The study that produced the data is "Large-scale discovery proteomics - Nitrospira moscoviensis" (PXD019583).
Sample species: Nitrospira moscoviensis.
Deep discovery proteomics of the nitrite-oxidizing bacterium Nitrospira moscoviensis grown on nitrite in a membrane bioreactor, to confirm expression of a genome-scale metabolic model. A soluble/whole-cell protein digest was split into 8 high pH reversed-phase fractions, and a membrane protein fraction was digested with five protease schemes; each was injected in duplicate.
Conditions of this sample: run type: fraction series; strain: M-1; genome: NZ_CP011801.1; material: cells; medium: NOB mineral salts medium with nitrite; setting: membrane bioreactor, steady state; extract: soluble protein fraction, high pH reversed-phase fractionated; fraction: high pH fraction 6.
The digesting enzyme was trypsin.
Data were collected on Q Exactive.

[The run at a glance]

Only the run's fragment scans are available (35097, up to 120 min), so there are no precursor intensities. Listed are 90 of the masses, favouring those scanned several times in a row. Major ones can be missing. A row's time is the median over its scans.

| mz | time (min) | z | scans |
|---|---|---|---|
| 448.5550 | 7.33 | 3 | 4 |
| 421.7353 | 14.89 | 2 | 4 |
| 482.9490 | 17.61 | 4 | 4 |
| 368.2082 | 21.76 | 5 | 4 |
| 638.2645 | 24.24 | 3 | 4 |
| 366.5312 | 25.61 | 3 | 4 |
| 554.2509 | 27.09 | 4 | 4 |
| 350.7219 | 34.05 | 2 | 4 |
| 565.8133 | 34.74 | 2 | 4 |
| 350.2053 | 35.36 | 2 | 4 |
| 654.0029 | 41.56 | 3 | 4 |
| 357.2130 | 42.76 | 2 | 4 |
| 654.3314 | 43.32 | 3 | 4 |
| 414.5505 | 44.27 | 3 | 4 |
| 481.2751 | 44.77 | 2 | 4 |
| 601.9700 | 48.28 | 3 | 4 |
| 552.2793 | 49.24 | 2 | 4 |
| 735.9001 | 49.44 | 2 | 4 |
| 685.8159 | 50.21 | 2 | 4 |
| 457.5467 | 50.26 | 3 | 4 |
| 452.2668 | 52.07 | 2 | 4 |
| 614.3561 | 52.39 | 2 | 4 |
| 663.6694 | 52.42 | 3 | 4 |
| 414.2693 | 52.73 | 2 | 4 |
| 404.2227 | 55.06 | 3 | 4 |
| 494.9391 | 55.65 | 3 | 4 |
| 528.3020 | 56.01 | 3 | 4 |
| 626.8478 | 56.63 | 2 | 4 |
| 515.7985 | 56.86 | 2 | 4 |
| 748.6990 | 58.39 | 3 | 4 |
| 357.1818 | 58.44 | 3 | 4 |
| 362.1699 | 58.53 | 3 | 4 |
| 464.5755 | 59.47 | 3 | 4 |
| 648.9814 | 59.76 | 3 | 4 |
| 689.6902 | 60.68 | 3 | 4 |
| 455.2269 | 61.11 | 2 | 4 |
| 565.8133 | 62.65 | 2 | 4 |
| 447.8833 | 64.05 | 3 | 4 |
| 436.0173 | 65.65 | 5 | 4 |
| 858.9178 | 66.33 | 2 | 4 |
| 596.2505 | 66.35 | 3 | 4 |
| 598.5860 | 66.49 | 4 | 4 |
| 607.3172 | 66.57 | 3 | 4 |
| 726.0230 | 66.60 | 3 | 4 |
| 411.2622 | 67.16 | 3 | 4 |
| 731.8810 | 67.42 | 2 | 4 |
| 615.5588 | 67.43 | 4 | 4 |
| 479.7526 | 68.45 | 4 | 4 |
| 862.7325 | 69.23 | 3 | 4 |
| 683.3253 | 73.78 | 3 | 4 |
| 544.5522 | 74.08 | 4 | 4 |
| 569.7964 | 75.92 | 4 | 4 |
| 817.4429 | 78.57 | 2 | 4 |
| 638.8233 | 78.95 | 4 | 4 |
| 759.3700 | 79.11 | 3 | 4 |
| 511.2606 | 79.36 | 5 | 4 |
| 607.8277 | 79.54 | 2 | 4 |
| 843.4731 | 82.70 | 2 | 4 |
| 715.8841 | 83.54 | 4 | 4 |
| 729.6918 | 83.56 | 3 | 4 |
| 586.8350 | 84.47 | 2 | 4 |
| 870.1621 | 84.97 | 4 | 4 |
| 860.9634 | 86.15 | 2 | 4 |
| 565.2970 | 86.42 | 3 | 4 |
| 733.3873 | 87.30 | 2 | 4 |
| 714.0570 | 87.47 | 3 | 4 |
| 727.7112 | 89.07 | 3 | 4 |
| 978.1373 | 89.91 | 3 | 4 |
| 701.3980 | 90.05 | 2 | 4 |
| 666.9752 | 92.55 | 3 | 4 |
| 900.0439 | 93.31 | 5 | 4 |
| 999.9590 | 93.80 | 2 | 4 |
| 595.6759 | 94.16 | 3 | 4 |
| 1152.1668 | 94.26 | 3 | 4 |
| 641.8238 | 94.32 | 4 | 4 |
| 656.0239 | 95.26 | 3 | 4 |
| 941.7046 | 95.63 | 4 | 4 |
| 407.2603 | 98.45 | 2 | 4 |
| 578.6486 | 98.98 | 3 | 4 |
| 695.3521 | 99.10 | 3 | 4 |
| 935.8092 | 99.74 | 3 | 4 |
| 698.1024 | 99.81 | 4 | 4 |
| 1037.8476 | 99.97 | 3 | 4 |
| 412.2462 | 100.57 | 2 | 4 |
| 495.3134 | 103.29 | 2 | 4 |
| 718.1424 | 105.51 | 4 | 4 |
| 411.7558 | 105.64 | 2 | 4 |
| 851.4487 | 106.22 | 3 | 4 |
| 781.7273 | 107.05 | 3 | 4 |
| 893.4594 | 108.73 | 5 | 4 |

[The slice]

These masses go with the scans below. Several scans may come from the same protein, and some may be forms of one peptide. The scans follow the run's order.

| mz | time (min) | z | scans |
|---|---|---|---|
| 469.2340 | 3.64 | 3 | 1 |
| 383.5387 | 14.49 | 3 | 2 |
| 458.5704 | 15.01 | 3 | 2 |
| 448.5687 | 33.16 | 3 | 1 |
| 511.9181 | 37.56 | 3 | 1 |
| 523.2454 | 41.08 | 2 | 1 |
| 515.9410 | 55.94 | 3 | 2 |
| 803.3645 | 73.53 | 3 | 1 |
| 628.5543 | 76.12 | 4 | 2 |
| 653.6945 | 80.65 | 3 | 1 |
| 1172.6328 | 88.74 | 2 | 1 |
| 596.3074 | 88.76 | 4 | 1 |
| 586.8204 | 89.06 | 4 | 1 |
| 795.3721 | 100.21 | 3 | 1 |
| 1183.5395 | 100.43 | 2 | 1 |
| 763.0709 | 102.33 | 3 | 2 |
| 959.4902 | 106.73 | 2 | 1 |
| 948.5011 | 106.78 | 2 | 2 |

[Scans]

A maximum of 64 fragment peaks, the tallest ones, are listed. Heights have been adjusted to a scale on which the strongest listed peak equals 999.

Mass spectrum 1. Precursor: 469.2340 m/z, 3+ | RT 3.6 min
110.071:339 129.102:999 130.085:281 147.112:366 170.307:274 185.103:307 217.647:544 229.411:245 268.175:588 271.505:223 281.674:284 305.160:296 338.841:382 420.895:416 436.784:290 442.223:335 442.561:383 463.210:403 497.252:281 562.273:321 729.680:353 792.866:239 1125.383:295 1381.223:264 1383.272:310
Suggested sequence: KRPPM[+15.9949]AM[+15.9949]VNSDK
Estimated probability: 90%
Protein: Isocitrate dehydrogenase [NADP] (idh, A0A0K2G8E9)
Explained peaks:
147.112	y1 +K
463.210	y4 +NSD
562.273	y5 +V
129.102	y1-18
130.085	y1-17
268.175	b2-17
305.160	b5-17^2+

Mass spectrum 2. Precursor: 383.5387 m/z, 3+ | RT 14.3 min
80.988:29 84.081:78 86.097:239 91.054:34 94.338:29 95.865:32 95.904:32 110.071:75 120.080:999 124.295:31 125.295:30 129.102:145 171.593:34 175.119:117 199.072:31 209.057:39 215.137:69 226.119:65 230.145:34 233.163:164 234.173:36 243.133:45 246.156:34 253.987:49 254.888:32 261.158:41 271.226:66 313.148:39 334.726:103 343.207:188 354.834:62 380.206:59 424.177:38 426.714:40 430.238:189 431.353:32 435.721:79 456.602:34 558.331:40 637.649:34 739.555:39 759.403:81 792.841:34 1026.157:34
Suggested sequence: FLESNKSPAR
Estimated probability: 99%
Protein: Isocitrate dehydrogenase [NADP] (idh, A0A0K2G8E9)
Explained peaks:
175.119	y1 +R
246.156	y2 +A
343.207	y3 +P
430.238	y4 +S
558.331	y5 +K
759.403	y7 +SN
380.206	y7^2+
261.158	b2 +FL
435.721	y8-18^2+
233.163	a2
215.137	int. LE-28
243.133	int. LE
84.081	imm(K-17)
86.097	imm(L/I)
120.080	imm(F)

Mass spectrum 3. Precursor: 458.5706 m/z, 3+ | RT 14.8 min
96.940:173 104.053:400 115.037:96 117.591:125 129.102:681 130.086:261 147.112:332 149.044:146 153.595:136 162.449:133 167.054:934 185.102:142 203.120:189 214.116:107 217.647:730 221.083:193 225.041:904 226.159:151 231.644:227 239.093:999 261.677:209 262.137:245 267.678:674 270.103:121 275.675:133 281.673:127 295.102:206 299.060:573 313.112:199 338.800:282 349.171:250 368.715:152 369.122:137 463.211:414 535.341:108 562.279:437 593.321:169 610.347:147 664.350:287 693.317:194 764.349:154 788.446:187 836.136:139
Compared with scan 1, this peptide measures about 31.99 Da lighter. The peaks in common include scan 1's y1, y4 and y5.
Suggested sequence: KRPPMAMVNSDK
Estimated probability: 99%
Protein: Isocitrate dehydrogenase [NADP] (idh, A0A0K2G8E9)
Explained peaks:
147.112	y1 +K
262.137	y2 +D
349.171	y3 +S
463.211	y4 +N
562.279	y5 +V
693.317	y6 +M
764.349	y7 +A
610.347	b5
129.102	y1-18
130.086	y1-17
231.644	b4-17^2+
593.321	b5-17
664.350	b6-17
104.053	imm(M)

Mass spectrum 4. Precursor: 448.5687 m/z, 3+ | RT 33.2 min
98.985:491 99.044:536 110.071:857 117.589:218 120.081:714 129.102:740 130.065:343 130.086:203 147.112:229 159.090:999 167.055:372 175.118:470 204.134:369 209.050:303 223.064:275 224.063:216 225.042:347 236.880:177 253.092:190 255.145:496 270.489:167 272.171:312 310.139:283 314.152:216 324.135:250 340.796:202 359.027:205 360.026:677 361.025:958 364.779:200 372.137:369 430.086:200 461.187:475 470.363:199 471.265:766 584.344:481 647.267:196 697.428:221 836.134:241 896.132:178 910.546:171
Suggested sequence: HDHAWLIAQPR
Estimated probability: 99%
Protein: Putative Tn7-like transposition protein D (NITMOv2_0116, A0A0K2G6F8)
Explained peaks:
175.118	y1 +R
272.171	y2 +P
471.265	y4 +AQ
584.344	y5 +I
697.428	y6 +L
253.092	b2 +HD
461.187	b4 +HA
647.267	b5 +W
324.135	b5^2+
255.145	y2-17
372.137	b3-18
110.071	imm(H)
159.090	imm(W)

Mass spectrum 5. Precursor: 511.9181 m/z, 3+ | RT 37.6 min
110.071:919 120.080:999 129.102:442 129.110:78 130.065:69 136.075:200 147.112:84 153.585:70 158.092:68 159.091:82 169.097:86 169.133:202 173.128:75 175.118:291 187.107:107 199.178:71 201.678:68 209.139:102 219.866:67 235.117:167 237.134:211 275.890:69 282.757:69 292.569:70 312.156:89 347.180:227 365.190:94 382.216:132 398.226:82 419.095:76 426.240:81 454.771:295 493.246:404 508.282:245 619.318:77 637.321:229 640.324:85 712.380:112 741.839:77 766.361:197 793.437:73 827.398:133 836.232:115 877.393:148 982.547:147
Suggested sequence: HVQQFQEEGYLR
Estimated probability: 99%
Protein: Isocitrate dehydrogenase [NADP] (idh, A0A0K2G8E9)
Explained peaks:
175.118	y1 +R
508.282	y4 +GYL
637.321	y5 +E
766.361	y6 +E
237.134	b2 +HV
365.190	b3 +Q
493.246	b4 +Q
640.324	b5 +F
158.092	y1-17
619.318	y5-18
877.393	y7-17
347.180	b3-18
312.156	b5-17^2+
209.139	a2
110.071	imm(H)
120.080	imm(F)
136.075	imm(Y)

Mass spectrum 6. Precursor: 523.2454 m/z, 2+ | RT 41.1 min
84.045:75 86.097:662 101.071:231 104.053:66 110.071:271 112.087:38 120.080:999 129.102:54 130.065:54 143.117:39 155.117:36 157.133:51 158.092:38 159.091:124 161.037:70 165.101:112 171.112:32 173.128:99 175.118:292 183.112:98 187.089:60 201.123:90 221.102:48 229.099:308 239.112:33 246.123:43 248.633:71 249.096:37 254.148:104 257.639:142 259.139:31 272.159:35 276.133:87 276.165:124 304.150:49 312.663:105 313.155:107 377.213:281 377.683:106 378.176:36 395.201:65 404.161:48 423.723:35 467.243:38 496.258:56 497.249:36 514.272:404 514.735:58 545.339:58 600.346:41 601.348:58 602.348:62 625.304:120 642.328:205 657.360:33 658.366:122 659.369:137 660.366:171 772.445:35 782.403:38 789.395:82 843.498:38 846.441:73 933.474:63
Suggested sequence: C[+39.9949]IFQHTTR
Estimated probability: 75%
Protein: Uncharacterized protein (NITMOv2_0589, A0A0K2G7W9), if the peptide is right
Explained peaks:
175.118	y1 +R
276.165	y2 +T
377.213	y3 +T
514.272	y4 +H
257.639	y4^2+
642.328	y5 +Q
789.395	y6 +F
395.201	y6^2+
404.161	b3 +C[+39.9949]IF
158.092	y1-17
259.139	y2-17
496.258	y4-18
248.633	y4-18^2+
625.304	y5-17
312.663	y5-18^2+
313.155	y5-17^2+
229.099	a2
514.735	parent-17^2+
221.102	int. HT-18
239.112	int. HT
276.133	int. FQ
84.045	imm(Q-17)
86.097	imm(L/I)
101.071	imm(Q)
110.071	imm(H)
112.087	imm(R-17)
120.080	imm(F)

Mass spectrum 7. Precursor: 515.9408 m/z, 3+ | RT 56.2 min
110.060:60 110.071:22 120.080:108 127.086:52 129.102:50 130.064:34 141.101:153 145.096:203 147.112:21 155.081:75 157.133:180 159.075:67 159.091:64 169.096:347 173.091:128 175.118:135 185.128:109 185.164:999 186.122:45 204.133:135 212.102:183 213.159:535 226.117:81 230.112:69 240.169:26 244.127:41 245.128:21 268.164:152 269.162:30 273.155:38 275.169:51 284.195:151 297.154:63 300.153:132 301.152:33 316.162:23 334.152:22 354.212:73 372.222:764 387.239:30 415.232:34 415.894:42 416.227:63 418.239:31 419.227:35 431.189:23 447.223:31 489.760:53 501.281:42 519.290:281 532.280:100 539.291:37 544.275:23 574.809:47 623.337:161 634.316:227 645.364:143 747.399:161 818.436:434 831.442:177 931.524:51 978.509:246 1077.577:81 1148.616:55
Suggested sequence: ATGAPAVFWLNKDR
Estimated probability: 99%
Protein: Isocitrate dehydrogenase [NADP] (idh, A0A0K2G8E9)
Explained peaks:
175.118	y1 +R
418.239	y3 +KD
532.280	y4 +N
645.364	y5 +L
831.442	y6 +W
416.227	y6^2+
978.509	y7 +F
489.760	y7^2+
1077.577	y8 +V
539.291	y8^2+
1148.616	y9 +A
574.809	y9^2+
623.337	y10^2+ +P
173.091	b2 +AT
230.112	b3 +G
301.152	b4 +A
155.081	b2-18
212.102	b3-18
145.096	a2
273.155	a4
226.117	int. GAP
268.164	int. PAV
297.154	int. GAPA
415.232	int. PAVF
120.080	imm(F)
159.091	imm(W)
Likely interfering peptide: VLAIDFPAGK/2 at m/z 515.80, with y1 147.112, y2 204.133, b2 213.159, y3 275.169, b3 284.195, y4 372.222, y5 519.290, y6 634.316, y7 747.399, y8 818.436, y9 931.524

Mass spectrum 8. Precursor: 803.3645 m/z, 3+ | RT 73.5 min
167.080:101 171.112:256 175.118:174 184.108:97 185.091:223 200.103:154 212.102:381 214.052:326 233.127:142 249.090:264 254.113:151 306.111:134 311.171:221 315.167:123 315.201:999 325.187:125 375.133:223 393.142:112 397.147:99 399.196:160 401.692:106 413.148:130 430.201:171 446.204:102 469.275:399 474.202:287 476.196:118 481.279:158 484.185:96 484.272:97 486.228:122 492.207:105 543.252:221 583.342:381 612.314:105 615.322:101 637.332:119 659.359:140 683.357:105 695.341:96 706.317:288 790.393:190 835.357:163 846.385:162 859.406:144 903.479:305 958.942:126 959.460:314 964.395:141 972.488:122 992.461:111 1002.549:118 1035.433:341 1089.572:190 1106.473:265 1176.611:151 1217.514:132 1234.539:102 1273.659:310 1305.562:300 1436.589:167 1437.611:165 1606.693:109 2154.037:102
Suggested sequence: TM[+15.9949]GSVPNVGLMAQAAEEYGSHDK
Estimated probability: 99%
Protein: Isocitrate dehydrogenase [NADP] (idh, A0A0K2G8E9)
Explained peaks:
399.196	y3 +HDK
200.103	y3^2+
486.228	y4 +S
543.252	y5 +G
706.317	y6 +Y
835.357	y7 +E
964.395	y8 +E
1035.433	y9 +A
1106.473	y10 +A
1234.539	y11 +Q
1305.562	y12 +A
1436.589	y13 +M
1606.693	y15 +GL
958.942	y18^2+ +PNV
249.090	b2 +TM[+15.9949]
306.111	b3 +G
393.142	b4 +S
492.207	b5 +V
859.406	b9
972.488	b10 +L
1217.514	y11-17
185.091	b2-64
375.133	b4-18
474.202	b5-18
311.171	int. VPN
397.147	int. GSHD
481.279	int. PNVGL
612.314	int. PNVGLM
Likely interfering peptide: AVYPSSVLMC[+57.0215]AIPAK/2 at m/z 803.92, with b2 171.112, y3 315.201, y7 790.393, y8 903.479, y9 1002.549, y10 1089.572, y11 1176.611, y12 1273.659

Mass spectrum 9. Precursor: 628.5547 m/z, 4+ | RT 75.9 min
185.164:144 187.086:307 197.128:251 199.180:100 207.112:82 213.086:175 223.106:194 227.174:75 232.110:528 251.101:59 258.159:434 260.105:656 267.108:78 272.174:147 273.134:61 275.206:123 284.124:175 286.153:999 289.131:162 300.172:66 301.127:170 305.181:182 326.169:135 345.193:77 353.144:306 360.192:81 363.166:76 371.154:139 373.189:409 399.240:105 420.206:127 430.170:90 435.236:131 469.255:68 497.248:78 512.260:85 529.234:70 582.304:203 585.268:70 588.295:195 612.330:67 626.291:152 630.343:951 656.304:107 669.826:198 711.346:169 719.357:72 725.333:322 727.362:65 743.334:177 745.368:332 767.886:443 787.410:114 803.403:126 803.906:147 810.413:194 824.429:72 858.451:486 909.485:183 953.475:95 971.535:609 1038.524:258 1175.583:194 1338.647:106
Suggested sequence: C[+57.0215]VIPDASYAPVYHEVVEFC[+57.0215]KK
Estimated probability: 99%
Protein: Isocitrate dehydrogenase [NADP] (idh, A0A0K2G8E9)
Explained peaks:
275.206	y2 +KK
435.236	y3 +C[+57.0215]
582.304	y4 +F
711.346	y5 +E
810.413	y6 +V
909.485	y7 +V
1038.524	y8 +E
1175.583	y9 +H
588.295	y9^2+
1338.647	y10 +Y
669.826	y10^2+
719.357	y11^2+ +V
767.886	y12^2+ +P
512.260	y12^3+
803.403	y13^2+ +A
260.105	b2 +C[+57.0215]V
373.189	b3 +I
585.268	b5 +PD
656.304	b6 +A
743.334	b7 +S
232.110	a2
345.193	a3
284.124	int. PDA
326.169	int. IPD
360.192	int. PVY
371.154	int. PDAS
430.170	int. YHE
497.248	int. PVYH
529.234	int. VYHE
626.291	int. PVYHE
803.906	y13^2+ isotope

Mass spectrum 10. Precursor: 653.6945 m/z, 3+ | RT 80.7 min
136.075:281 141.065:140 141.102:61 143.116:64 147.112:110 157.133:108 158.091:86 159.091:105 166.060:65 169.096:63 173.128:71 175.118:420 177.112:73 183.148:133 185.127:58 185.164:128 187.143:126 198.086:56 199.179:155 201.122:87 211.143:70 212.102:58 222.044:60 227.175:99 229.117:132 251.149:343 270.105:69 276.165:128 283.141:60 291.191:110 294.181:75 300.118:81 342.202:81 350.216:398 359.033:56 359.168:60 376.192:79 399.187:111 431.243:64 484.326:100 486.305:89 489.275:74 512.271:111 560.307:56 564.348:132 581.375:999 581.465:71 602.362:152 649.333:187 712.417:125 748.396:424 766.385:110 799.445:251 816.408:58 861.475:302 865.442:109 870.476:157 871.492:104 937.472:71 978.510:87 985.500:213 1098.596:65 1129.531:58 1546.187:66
Suggested sequence: LHVPSDVIIDASMPPVIR
Estimated probability: 99%
Protein: Isocitrate dehydrogenase [NADP] (idh, A0A0K2G8E9)
Explained peaks:
175.118	y1 +R
484.326	y4 +PVI
581.375	y5 +P
291.191	y5^2+
712.417	y6 +M
799.445	y7 +S
870.476	y8 +A
985.500	y9 +D
1098.596	y10 +I
251.149	b2 +LH
350.216	b3 +V
649.333	b6 +PSD
748.396	b7 +V
861.475	b8 +I
431.243	b8^2+
158.091	y1-17
564.348	y5-17
199.179	int. II-28
201.122	int. ID-28
227.175	int. II
229.117	int. ID
294.181	int. PPV
300.118	int. PSD
342.202	int. IID
399.187	int. VPSD
512.271	int. PSDVI

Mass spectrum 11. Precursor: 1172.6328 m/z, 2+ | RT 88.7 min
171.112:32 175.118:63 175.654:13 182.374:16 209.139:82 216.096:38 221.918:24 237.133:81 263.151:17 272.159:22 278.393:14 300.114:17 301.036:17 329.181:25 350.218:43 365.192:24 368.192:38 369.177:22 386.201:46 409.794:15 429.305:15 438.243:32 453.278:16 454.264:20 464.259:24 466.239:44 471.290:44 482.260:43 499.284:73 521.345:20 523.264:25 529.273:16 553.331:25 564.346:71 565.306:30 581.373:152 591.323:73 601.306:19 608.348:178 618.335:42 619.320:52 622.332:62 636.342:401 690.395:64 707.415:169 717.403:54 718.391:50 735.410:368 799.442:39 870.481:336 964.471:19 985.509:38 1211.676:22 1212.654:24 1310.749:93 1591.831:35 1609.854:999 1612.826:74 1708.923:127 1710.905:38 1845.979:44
Compared with scan 10, the neutral mass is about 385.19 Da heavier. Recurring here: that scan's y1, y5, y7, y8 and y9. Moved by the same mass: scan 10's b2 to 636.342 (b6 here), b3 to 735.410 (b7 here).
Suggested sequence: GITNLHVPSDVIIDASMPPVIR
Estimated probability: 99%
Protein: Isocitrate dehydrogenase [NADP] (idh, A0A0K2G8E9)
Explained peaks:
175.118	y1 +R
581.373	y5
799.442	y7 +SM
870.481	y8 +A
985.509	y9 +D
1211.676	y11 +II
1310.749	y12 +V
1609.854	y15 +PSD
1708.923	y16 +V
1845.979	y17 +H
171.112	b2 +GI
272.159	b3 +T
386.201	b4 +N
499.284	b5 +L
636.342	b6 +H
735.410	b7 +V
564.346	y5-17
1591.831	y15-18
368.192	b4-18
369.177	b4-17
482.260	b5-17
618.335	b6-18
619.320	b6-17
717.403	b7-18
718.391	b7-17
471.290	a5
608.348	a6
707.415	a7
209.139	int. HV-28
216.096	int. TN
237.133	int. HV
329.181	int. ITN
350.218	int. LHV
365.192	int. NLH
464.259	int. NLHV
466.239	int. TNLH

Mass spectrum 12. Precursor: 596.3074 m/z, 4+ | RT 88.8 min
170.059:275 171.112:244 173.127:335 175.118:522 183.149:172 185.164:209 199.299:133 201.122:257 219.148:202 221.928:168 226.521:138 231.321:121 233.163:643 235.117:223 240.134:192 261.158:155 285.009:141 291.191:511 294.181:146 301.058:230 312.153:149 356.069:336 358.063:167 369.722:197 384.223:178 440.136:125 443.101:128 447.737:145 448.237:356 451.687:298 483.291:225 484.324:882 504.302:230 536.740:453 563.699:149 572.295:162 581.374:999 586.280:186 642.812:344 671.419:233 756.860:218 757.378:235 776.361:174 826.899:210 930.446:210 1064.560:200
Suggested sequence: GITNLHVPSDVIIDASMPPVIR with a calcium ion in place of two protons (+37.947 Da); the site is not settled
Estimated probability: 40%
Protein: Isocitrate dehydrogenase [NADP] (idh, A0A0K2G8E9), if the peptide is right
Explained peaks:
175.118	y1 +R
484.324	y4 +PVI
581.374	y5 +P
291.191	y5^2+
171.112	b2 +GI
536.740	b10^2+
586.280	b11^2+ +V
642.812	b12^2+ +I
756.860	b14^2+ +ID
826.899	b16-18^2+
294.181	int. PPV

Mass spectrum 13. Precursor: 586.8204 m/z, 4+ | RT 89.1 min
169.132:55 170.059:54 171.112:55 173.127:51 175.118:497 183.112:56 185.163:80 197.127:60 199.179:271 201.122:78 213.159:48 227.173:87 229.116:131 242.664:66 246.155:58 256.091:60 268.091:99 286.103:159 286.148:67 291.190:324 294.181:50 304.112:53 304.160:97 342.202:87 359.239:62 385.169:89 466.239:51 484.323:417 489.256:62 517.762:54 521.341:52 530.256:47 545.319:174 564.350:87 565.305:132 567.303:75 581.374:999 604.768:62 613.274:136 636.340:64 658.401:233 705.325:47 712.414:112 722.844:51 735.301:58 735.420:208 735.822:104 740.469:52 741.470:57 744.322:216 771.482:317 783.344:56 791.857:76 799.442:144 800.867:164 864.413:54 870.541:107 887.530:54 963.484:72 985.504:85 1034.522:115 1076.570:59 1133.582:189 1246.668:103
The same neutral mass as scan 11, at another charge and at about the same time. The peaks in common include that scan's b2, b6, b7, y1, y5, y7 and y9.
Suggested sequence: GITNLHVPSDVIIDASMPPVIR
Estimated probability: 99%
Protein: Isocitrate dehydrogenase [NADP] (idh, A0A0K2G8E9)
Explained peaks:
175.118	y1 +R
484.323	y4 +PVI
242.664	y4^2+
581.374	y5 +P
291.190	y5^2+
712.414	y6 +M
799.442	y7 +S
985.504	y9 +DA
171.112	b2 +GI
636.340	b6
735.420	b7 +V
1034.522	b10 +PSD
517.762	b10^2+
1133.582	b11 +V
567.303	b11^2+
1246.668	b12 +I
564.350	y5-17
1076.570	b21-18^2+
169.132	int. VP-28
185.163	int. VI-28
197.127	int. VP
199.179	int. II-28
201.122	int. ID-28
213.159	int. VI
227.173	int. II
229.116	int. ID
294.181	int. PPV
342.202	int. IID
466.239	int. TNLH

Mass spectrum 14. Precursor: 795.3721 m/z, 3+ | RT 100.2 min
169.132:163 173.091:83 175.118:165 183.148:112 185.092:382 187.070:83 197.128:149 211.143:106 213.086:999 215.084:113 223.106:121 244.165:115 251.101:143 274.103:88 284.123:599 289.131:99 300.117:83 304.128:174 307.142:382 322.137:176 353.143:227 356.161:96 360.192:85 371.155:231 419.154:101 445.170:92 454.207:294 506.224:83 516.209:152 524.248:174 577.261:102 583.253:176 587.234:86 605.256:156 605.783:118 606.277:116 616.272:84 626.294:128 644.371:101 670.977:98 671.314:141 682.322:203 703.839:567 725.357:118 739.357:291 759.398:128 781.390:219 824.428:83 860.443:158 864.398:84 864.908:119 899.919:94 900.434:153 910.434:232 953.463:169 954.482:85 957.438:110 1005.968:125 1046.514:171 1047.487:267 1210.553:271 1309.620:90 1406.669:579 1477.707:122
Suggested sequence: C[+57.0215]VIPDASYAPVYHEVVEFC[+57.0215]K selected as M+1
Estimated probability: 99%
Protein: Isocitrate dehydrogenase [NADP] (idh, A0A0K2G8E9)
Explained peaks:
307.142	y2 +C[+57.0215]K
454.207	y3 +F
583.253	y4 +E
682.322	y5 +V
781.390	y6 +V
910.434	y7 +E
1047.487	y8 +H
524.248	y8^2+
1210.553	y9 +Y
605.783	y9^2+
1309.620	y10 +V
1406.669	y11 +P
703.839	y11^2+
1477.707	y12 +A
739.357	y12^2+
864.398	y14^2+ +SY
899.919	y15^2+ +A
957.438	y16^2+ +D
1005.968	y17^2+ +P
670.977	y17^3+
289.131	y2-18
274.103	int. DAS
284.123	int. PDA
304.128	int. ASY-18
322.137	int. ASY
360.192	int. PVY
371.155	int. PDAS
605.256	int. PDASYA
626.294	int. PVYHE
725.357	int. PVYHEV
671.314	y17^3+ isotope

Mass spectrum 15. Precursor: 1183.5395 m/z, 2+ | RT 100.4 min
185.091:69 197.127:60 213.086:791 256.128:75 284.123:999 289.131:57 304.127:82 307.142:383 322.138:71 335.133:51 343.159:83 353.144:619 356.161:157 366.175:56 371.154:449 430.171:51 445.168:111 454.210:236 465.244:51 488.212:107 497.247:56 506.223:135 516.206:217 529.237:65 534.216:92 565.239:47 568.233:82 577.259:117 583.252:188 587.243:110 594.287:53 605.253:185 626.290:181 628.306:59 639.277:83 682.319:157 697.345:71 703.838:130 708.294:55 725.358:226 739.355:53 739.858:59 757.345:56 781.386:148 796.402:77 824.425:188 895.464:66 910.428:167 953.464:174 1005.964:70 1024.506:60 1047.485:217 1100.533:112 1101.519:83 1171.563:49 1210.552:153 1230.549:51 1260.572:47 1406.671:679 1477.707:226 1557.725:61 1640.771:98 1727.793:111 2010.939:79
Suggested sequence: C[+39.9949]VIPDASYAPVYHEVVEFC[+57.0215]K
Estimated probability: 70%
Protein: Isocitrate dehydrogenase [NADP] (idh, A0A0K2G8E9), if the peptide is right
Explained peaks:
307.142	y2 +C[+57.0215]K
454.210	y3 +F
583.252	y4 +E
682.319	y5 +V
781.386	y6 +V
910.428	y7 +E
1047.485	y8 +H
1210.552	y9 +Y
1406.671	y11 +PV
703.838	y11^2+
1477.707	y12 +A
739.355	y12^2+
1640.771	y13 +Y
1727.793	y14 +S
1005.964	y17^2+ +PDA
356.161	b3 +C[+39.9949]VI
639.277	b6 +PDA
289.131	y2-18
565.239	y4-18
708.294	b7-18
284.123	int. PDA
304.127	int. ASY-18
322.138	int. ASY
366.175	int. HEV
371.154	int. PDAS
430.171	int. YHE
465.244	int. HEVV
497.247	int. PVYH
529.237	int. VYHE
534.216	int. PDASY
605.253	int. PDASYA
626.290	int. PVYHE
725.358	int. PVYHEV
739.858	y12^2+ isotope

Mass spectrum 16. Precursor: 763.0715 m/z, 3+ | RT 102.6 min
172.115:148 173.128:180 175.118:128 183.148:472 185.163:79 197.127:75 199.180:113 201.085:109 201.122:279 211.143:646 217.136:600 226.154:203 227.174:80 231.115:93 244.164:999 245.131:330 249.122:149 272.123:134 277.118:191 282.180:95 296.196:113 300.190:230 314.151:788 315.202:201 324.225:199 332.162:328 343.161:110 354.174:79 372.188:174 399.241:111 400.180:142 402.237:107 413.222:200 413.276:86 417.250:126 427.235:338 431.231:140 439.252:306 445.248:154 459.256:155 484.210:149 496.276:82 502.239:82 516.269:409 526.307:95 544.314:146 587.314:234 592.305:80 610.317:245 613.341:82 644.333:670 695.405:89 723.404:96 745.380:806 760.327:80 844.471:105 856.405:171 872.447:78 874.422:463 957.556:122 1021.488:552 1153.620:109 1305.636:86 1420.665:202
Suggested sequence: MLSIVPLLN[+0.9840]GGGLFETGAGGSAPK
Estimated probability: 98%
Protein: Isocitrate dehydrogenase [NADP] (idh, A0A0K2G8E9)
Explained peaks:
244.164	y2 +PK
315.202	y3 +A
402.237	y4 +S
459.256	y5 +G
516.269	y6 +G
587.314	y7 +A
644.333	y8 +G
745.380	y9 +T
874.422	y10 +E
1021.488	y11 +F
1305.636	y15
1420.665	y16 +N[+0.9840]
872.447	y19^2+ +PLL
245.131	b2 +ML
332.162	b3 +S
445.248	b4 +I
544.314	b5 +V
1153.620	b12
226.154	y2-18
856.405	y10-18
502.239	y11-18^2+
314.151	b3-18
427.235	b4-18
526.307	b5-18
217.136	a2
417.250	a4
173.128	int. LS-28
183.148	int. PL-28
197.127	int. VP
199.180	int. LL-28
201.122	int. LS
211.143	int. PL
227.174	int. LL
249.122	int. FE-28
277.118	int. FE
282.180	int. SIV-18
300.190	int. SIV
324.225	int. PLL
343.161	int. LN[+0.9840]GG
413.276	int. LSIV
439.252	int. PLLN[+0.9840]
496.276	int. PLLN[+0.9840]G

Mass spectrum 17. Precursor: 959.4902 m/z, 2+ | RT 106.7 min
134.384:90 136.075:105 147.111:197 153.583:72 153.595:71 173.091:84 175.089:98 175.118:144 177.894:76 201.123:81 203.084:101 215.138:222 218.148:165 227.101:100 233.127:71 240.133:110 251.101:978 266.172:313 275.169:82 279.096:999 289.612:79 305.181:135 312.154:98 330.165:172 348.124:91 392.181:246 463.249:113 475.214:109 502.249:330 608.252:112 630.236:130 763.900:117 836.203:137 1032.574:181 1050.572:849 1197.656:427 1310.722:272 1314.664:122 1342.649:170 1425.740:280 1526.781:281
Suggested sequence: DYLTDLFPILEIGTSAK and a sodium ion in place of a proton (+21.982 Da), position not fixed by the fragments
Estimated probability: 90%
Protein: Isocitrate dehydrogenase [NADP] (idh, A0A0K2G8E9)
Explained peaks:
147.111	y1 +K
218.148	y2 +A
305.181	y3 +S
463.249	y5 +GT
1050.572	y10
1197.656	y11 +F
1310.722	y12 +L
1425.740	y13 +D
1526.781	y14 +T
763.900	y14^2+
279.096	b2 +DY
392.181	b3 +L
608.252	b5 +TD
1342.649	b11
201.123	y2-17
1032.574	y10-18
475.214	b4-18
251.101	a2
215.138	int. LT
312.154	int. LTD-18
330.165	int. LTD
136.075	imm(Y)

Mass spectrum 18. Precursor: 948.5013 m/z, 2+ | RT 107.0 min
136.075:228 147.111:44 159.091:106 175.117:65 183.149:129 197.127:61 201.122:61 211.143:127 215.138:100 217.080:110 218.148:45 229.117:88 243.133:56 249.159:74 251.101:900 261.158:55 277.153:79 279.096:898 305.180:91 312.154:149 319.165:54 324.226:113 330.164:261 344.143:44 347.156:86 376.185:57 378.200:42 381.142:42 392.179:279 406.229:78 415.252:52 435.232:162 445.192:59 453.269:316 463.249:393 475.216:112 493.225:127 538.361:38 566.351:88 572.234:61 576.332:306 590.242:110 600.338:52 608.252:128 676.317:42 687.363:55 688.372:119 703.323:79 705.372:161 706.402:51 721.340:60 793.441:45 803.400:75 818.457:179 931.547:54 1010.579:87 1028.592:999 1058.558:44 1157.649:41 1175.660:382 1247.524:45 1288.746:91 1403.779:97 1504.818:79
Compared with scan 17, the neutral mass is about 21.98 Da lighter. Shared peaks include that scan's b2, b3, b5, y1, y2, y3 and y5. Moved by the same mass: that scan's y10 to 1028.592, y11 to 1175.660, y12 to 1288.746, y13 to 1403.779, y14 to 1504.818.
Suggested sequence: DYLTDLFPILEIGTSAK
Estimated probability: 99%
Protein: Isocitrate dehydrogenase [NADP] (idh, A0A0K2G8E9)
Explained peaks:
147.111	y1 +K
218.148	y2 +A
305.180	y3 +S
406.229	y4 +T
463.249	y5 +G
576.332	y6 +I
705.372	y7 +E
818.457	y8 +L
931.547	y9 +I
1028.592	y10 +P
1175.660	y11 +F
1288.746	y12 +L
1403.779	y13 +D
1504.818	y14 +T
279.096	b2 +DY
392.179	b3 +L
493.225	b4 +T
608.252	b5 +D
721.340	b6 +L
201.122	y2-17
687.363	y7-18
1010.579	y10-18
1157.649	y11-18
475.216	b4-18
590.242	b5-18
703.323	b6-18
251.101	a2
183.149	int. PI-28
197.127	int. LT-18
211.143	int. PI
215.138	int. LT
217.080	int. TD
229.117	int. DL
243.133	int. LE
249.159	int. YL-28
261.158	int. LF
277.153	int. YL
312.154	int. LTD-18
324.226	int. PIL
330.164	int. LTD
376.185	int. DLF
378.200	int. YLT
453.269	int. PILE
566.351	int. PILEI
136.075	imm(Y)

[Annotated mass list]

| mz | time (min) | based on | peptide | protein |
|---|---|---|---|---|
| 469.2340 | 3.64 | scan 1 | KRPPM[+15.9949]AM[+15.9949]VNSDK | idh |
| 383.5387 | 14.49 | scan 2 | FLESNKSPAR | idh |
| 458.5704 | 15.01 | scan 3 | KRPPMAMVNSDK | idh |
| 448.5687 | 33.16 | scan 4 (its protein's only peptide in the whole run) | HDHAWLIAQPR | Putative Tn7-like transposition protein D (A0A0K2G6F8) (rests on one peptide) |
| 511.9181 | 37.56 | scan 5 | HVQQFQEEGYLR | idh |
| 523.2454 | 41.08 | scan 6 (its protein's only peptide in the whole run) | C[+39.9949]IFQHTTR (uncertain) | Uncharacterized protein (A0A0K2G7W9), if the peptide is right (rests on one peptide) |
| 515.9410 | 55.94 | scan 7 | ATGAPAVFWLNKDR | idh |
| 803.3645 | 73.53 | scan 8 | TM[+15.9949]GSVPNVGLMAQAAEEYGSHDK | idh |
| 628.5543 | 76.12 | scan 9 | C[+57.0215]VIPDASYAPVYHEVVEFC[+57.0215]KK | idh |
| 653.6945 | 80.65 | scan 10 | LHVPSDVIIDASMPPVIR | idh |
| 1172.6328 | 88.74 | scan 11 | GITNLHVPSDVIIDASMPPVIR | idh |
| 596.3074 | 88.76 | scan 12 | GITNLHVPSDVIIDASMPPVIR with a calcium ion in place of two protons (+37.947 Da); the site is not settled (only a guess) | idh, if the peptide is right |
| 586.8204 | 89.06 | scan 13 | GITNLHVPSDVIIDASMPPVIR | idh |
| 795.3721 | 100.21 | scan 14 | C[+57.0215]VIPDASYAPVYHEVVEFC[+57.0215]K selected as M+1 | idh |
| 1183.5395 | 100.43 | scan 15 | C[+39.9949]VIPDASYAPVYHEVVEFC[+57.0215]K (uncertain) | idh, if the peptide is right |
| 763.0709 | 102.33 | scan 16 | MLSIVPLLN[+0.9840]GGGLFETGAGGSAPK | idh |
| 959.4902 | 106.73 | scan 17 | DYLTDLFPILEIGTSAK with a sodium ion in place of a proton (+21.982 Da) (unlocalised) | idh |
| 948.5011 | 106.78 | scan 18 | DYLTDLFPILEIGTSAK | idh |

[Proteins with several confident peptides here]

- Scans 1, 2, 3, 5, 7, 8, 9, 10, 11, 13, 14, 16, 17 and 18: 11 peptides of Isocitrate dehydrogenase [NADP] (idh, A0A0K2G8E9). These scans cover residues 326-359, 376-396, 404-426, 480-493, 549-601 and 641-650 of its 743 residues. Scans 12 and 15 may belong here too.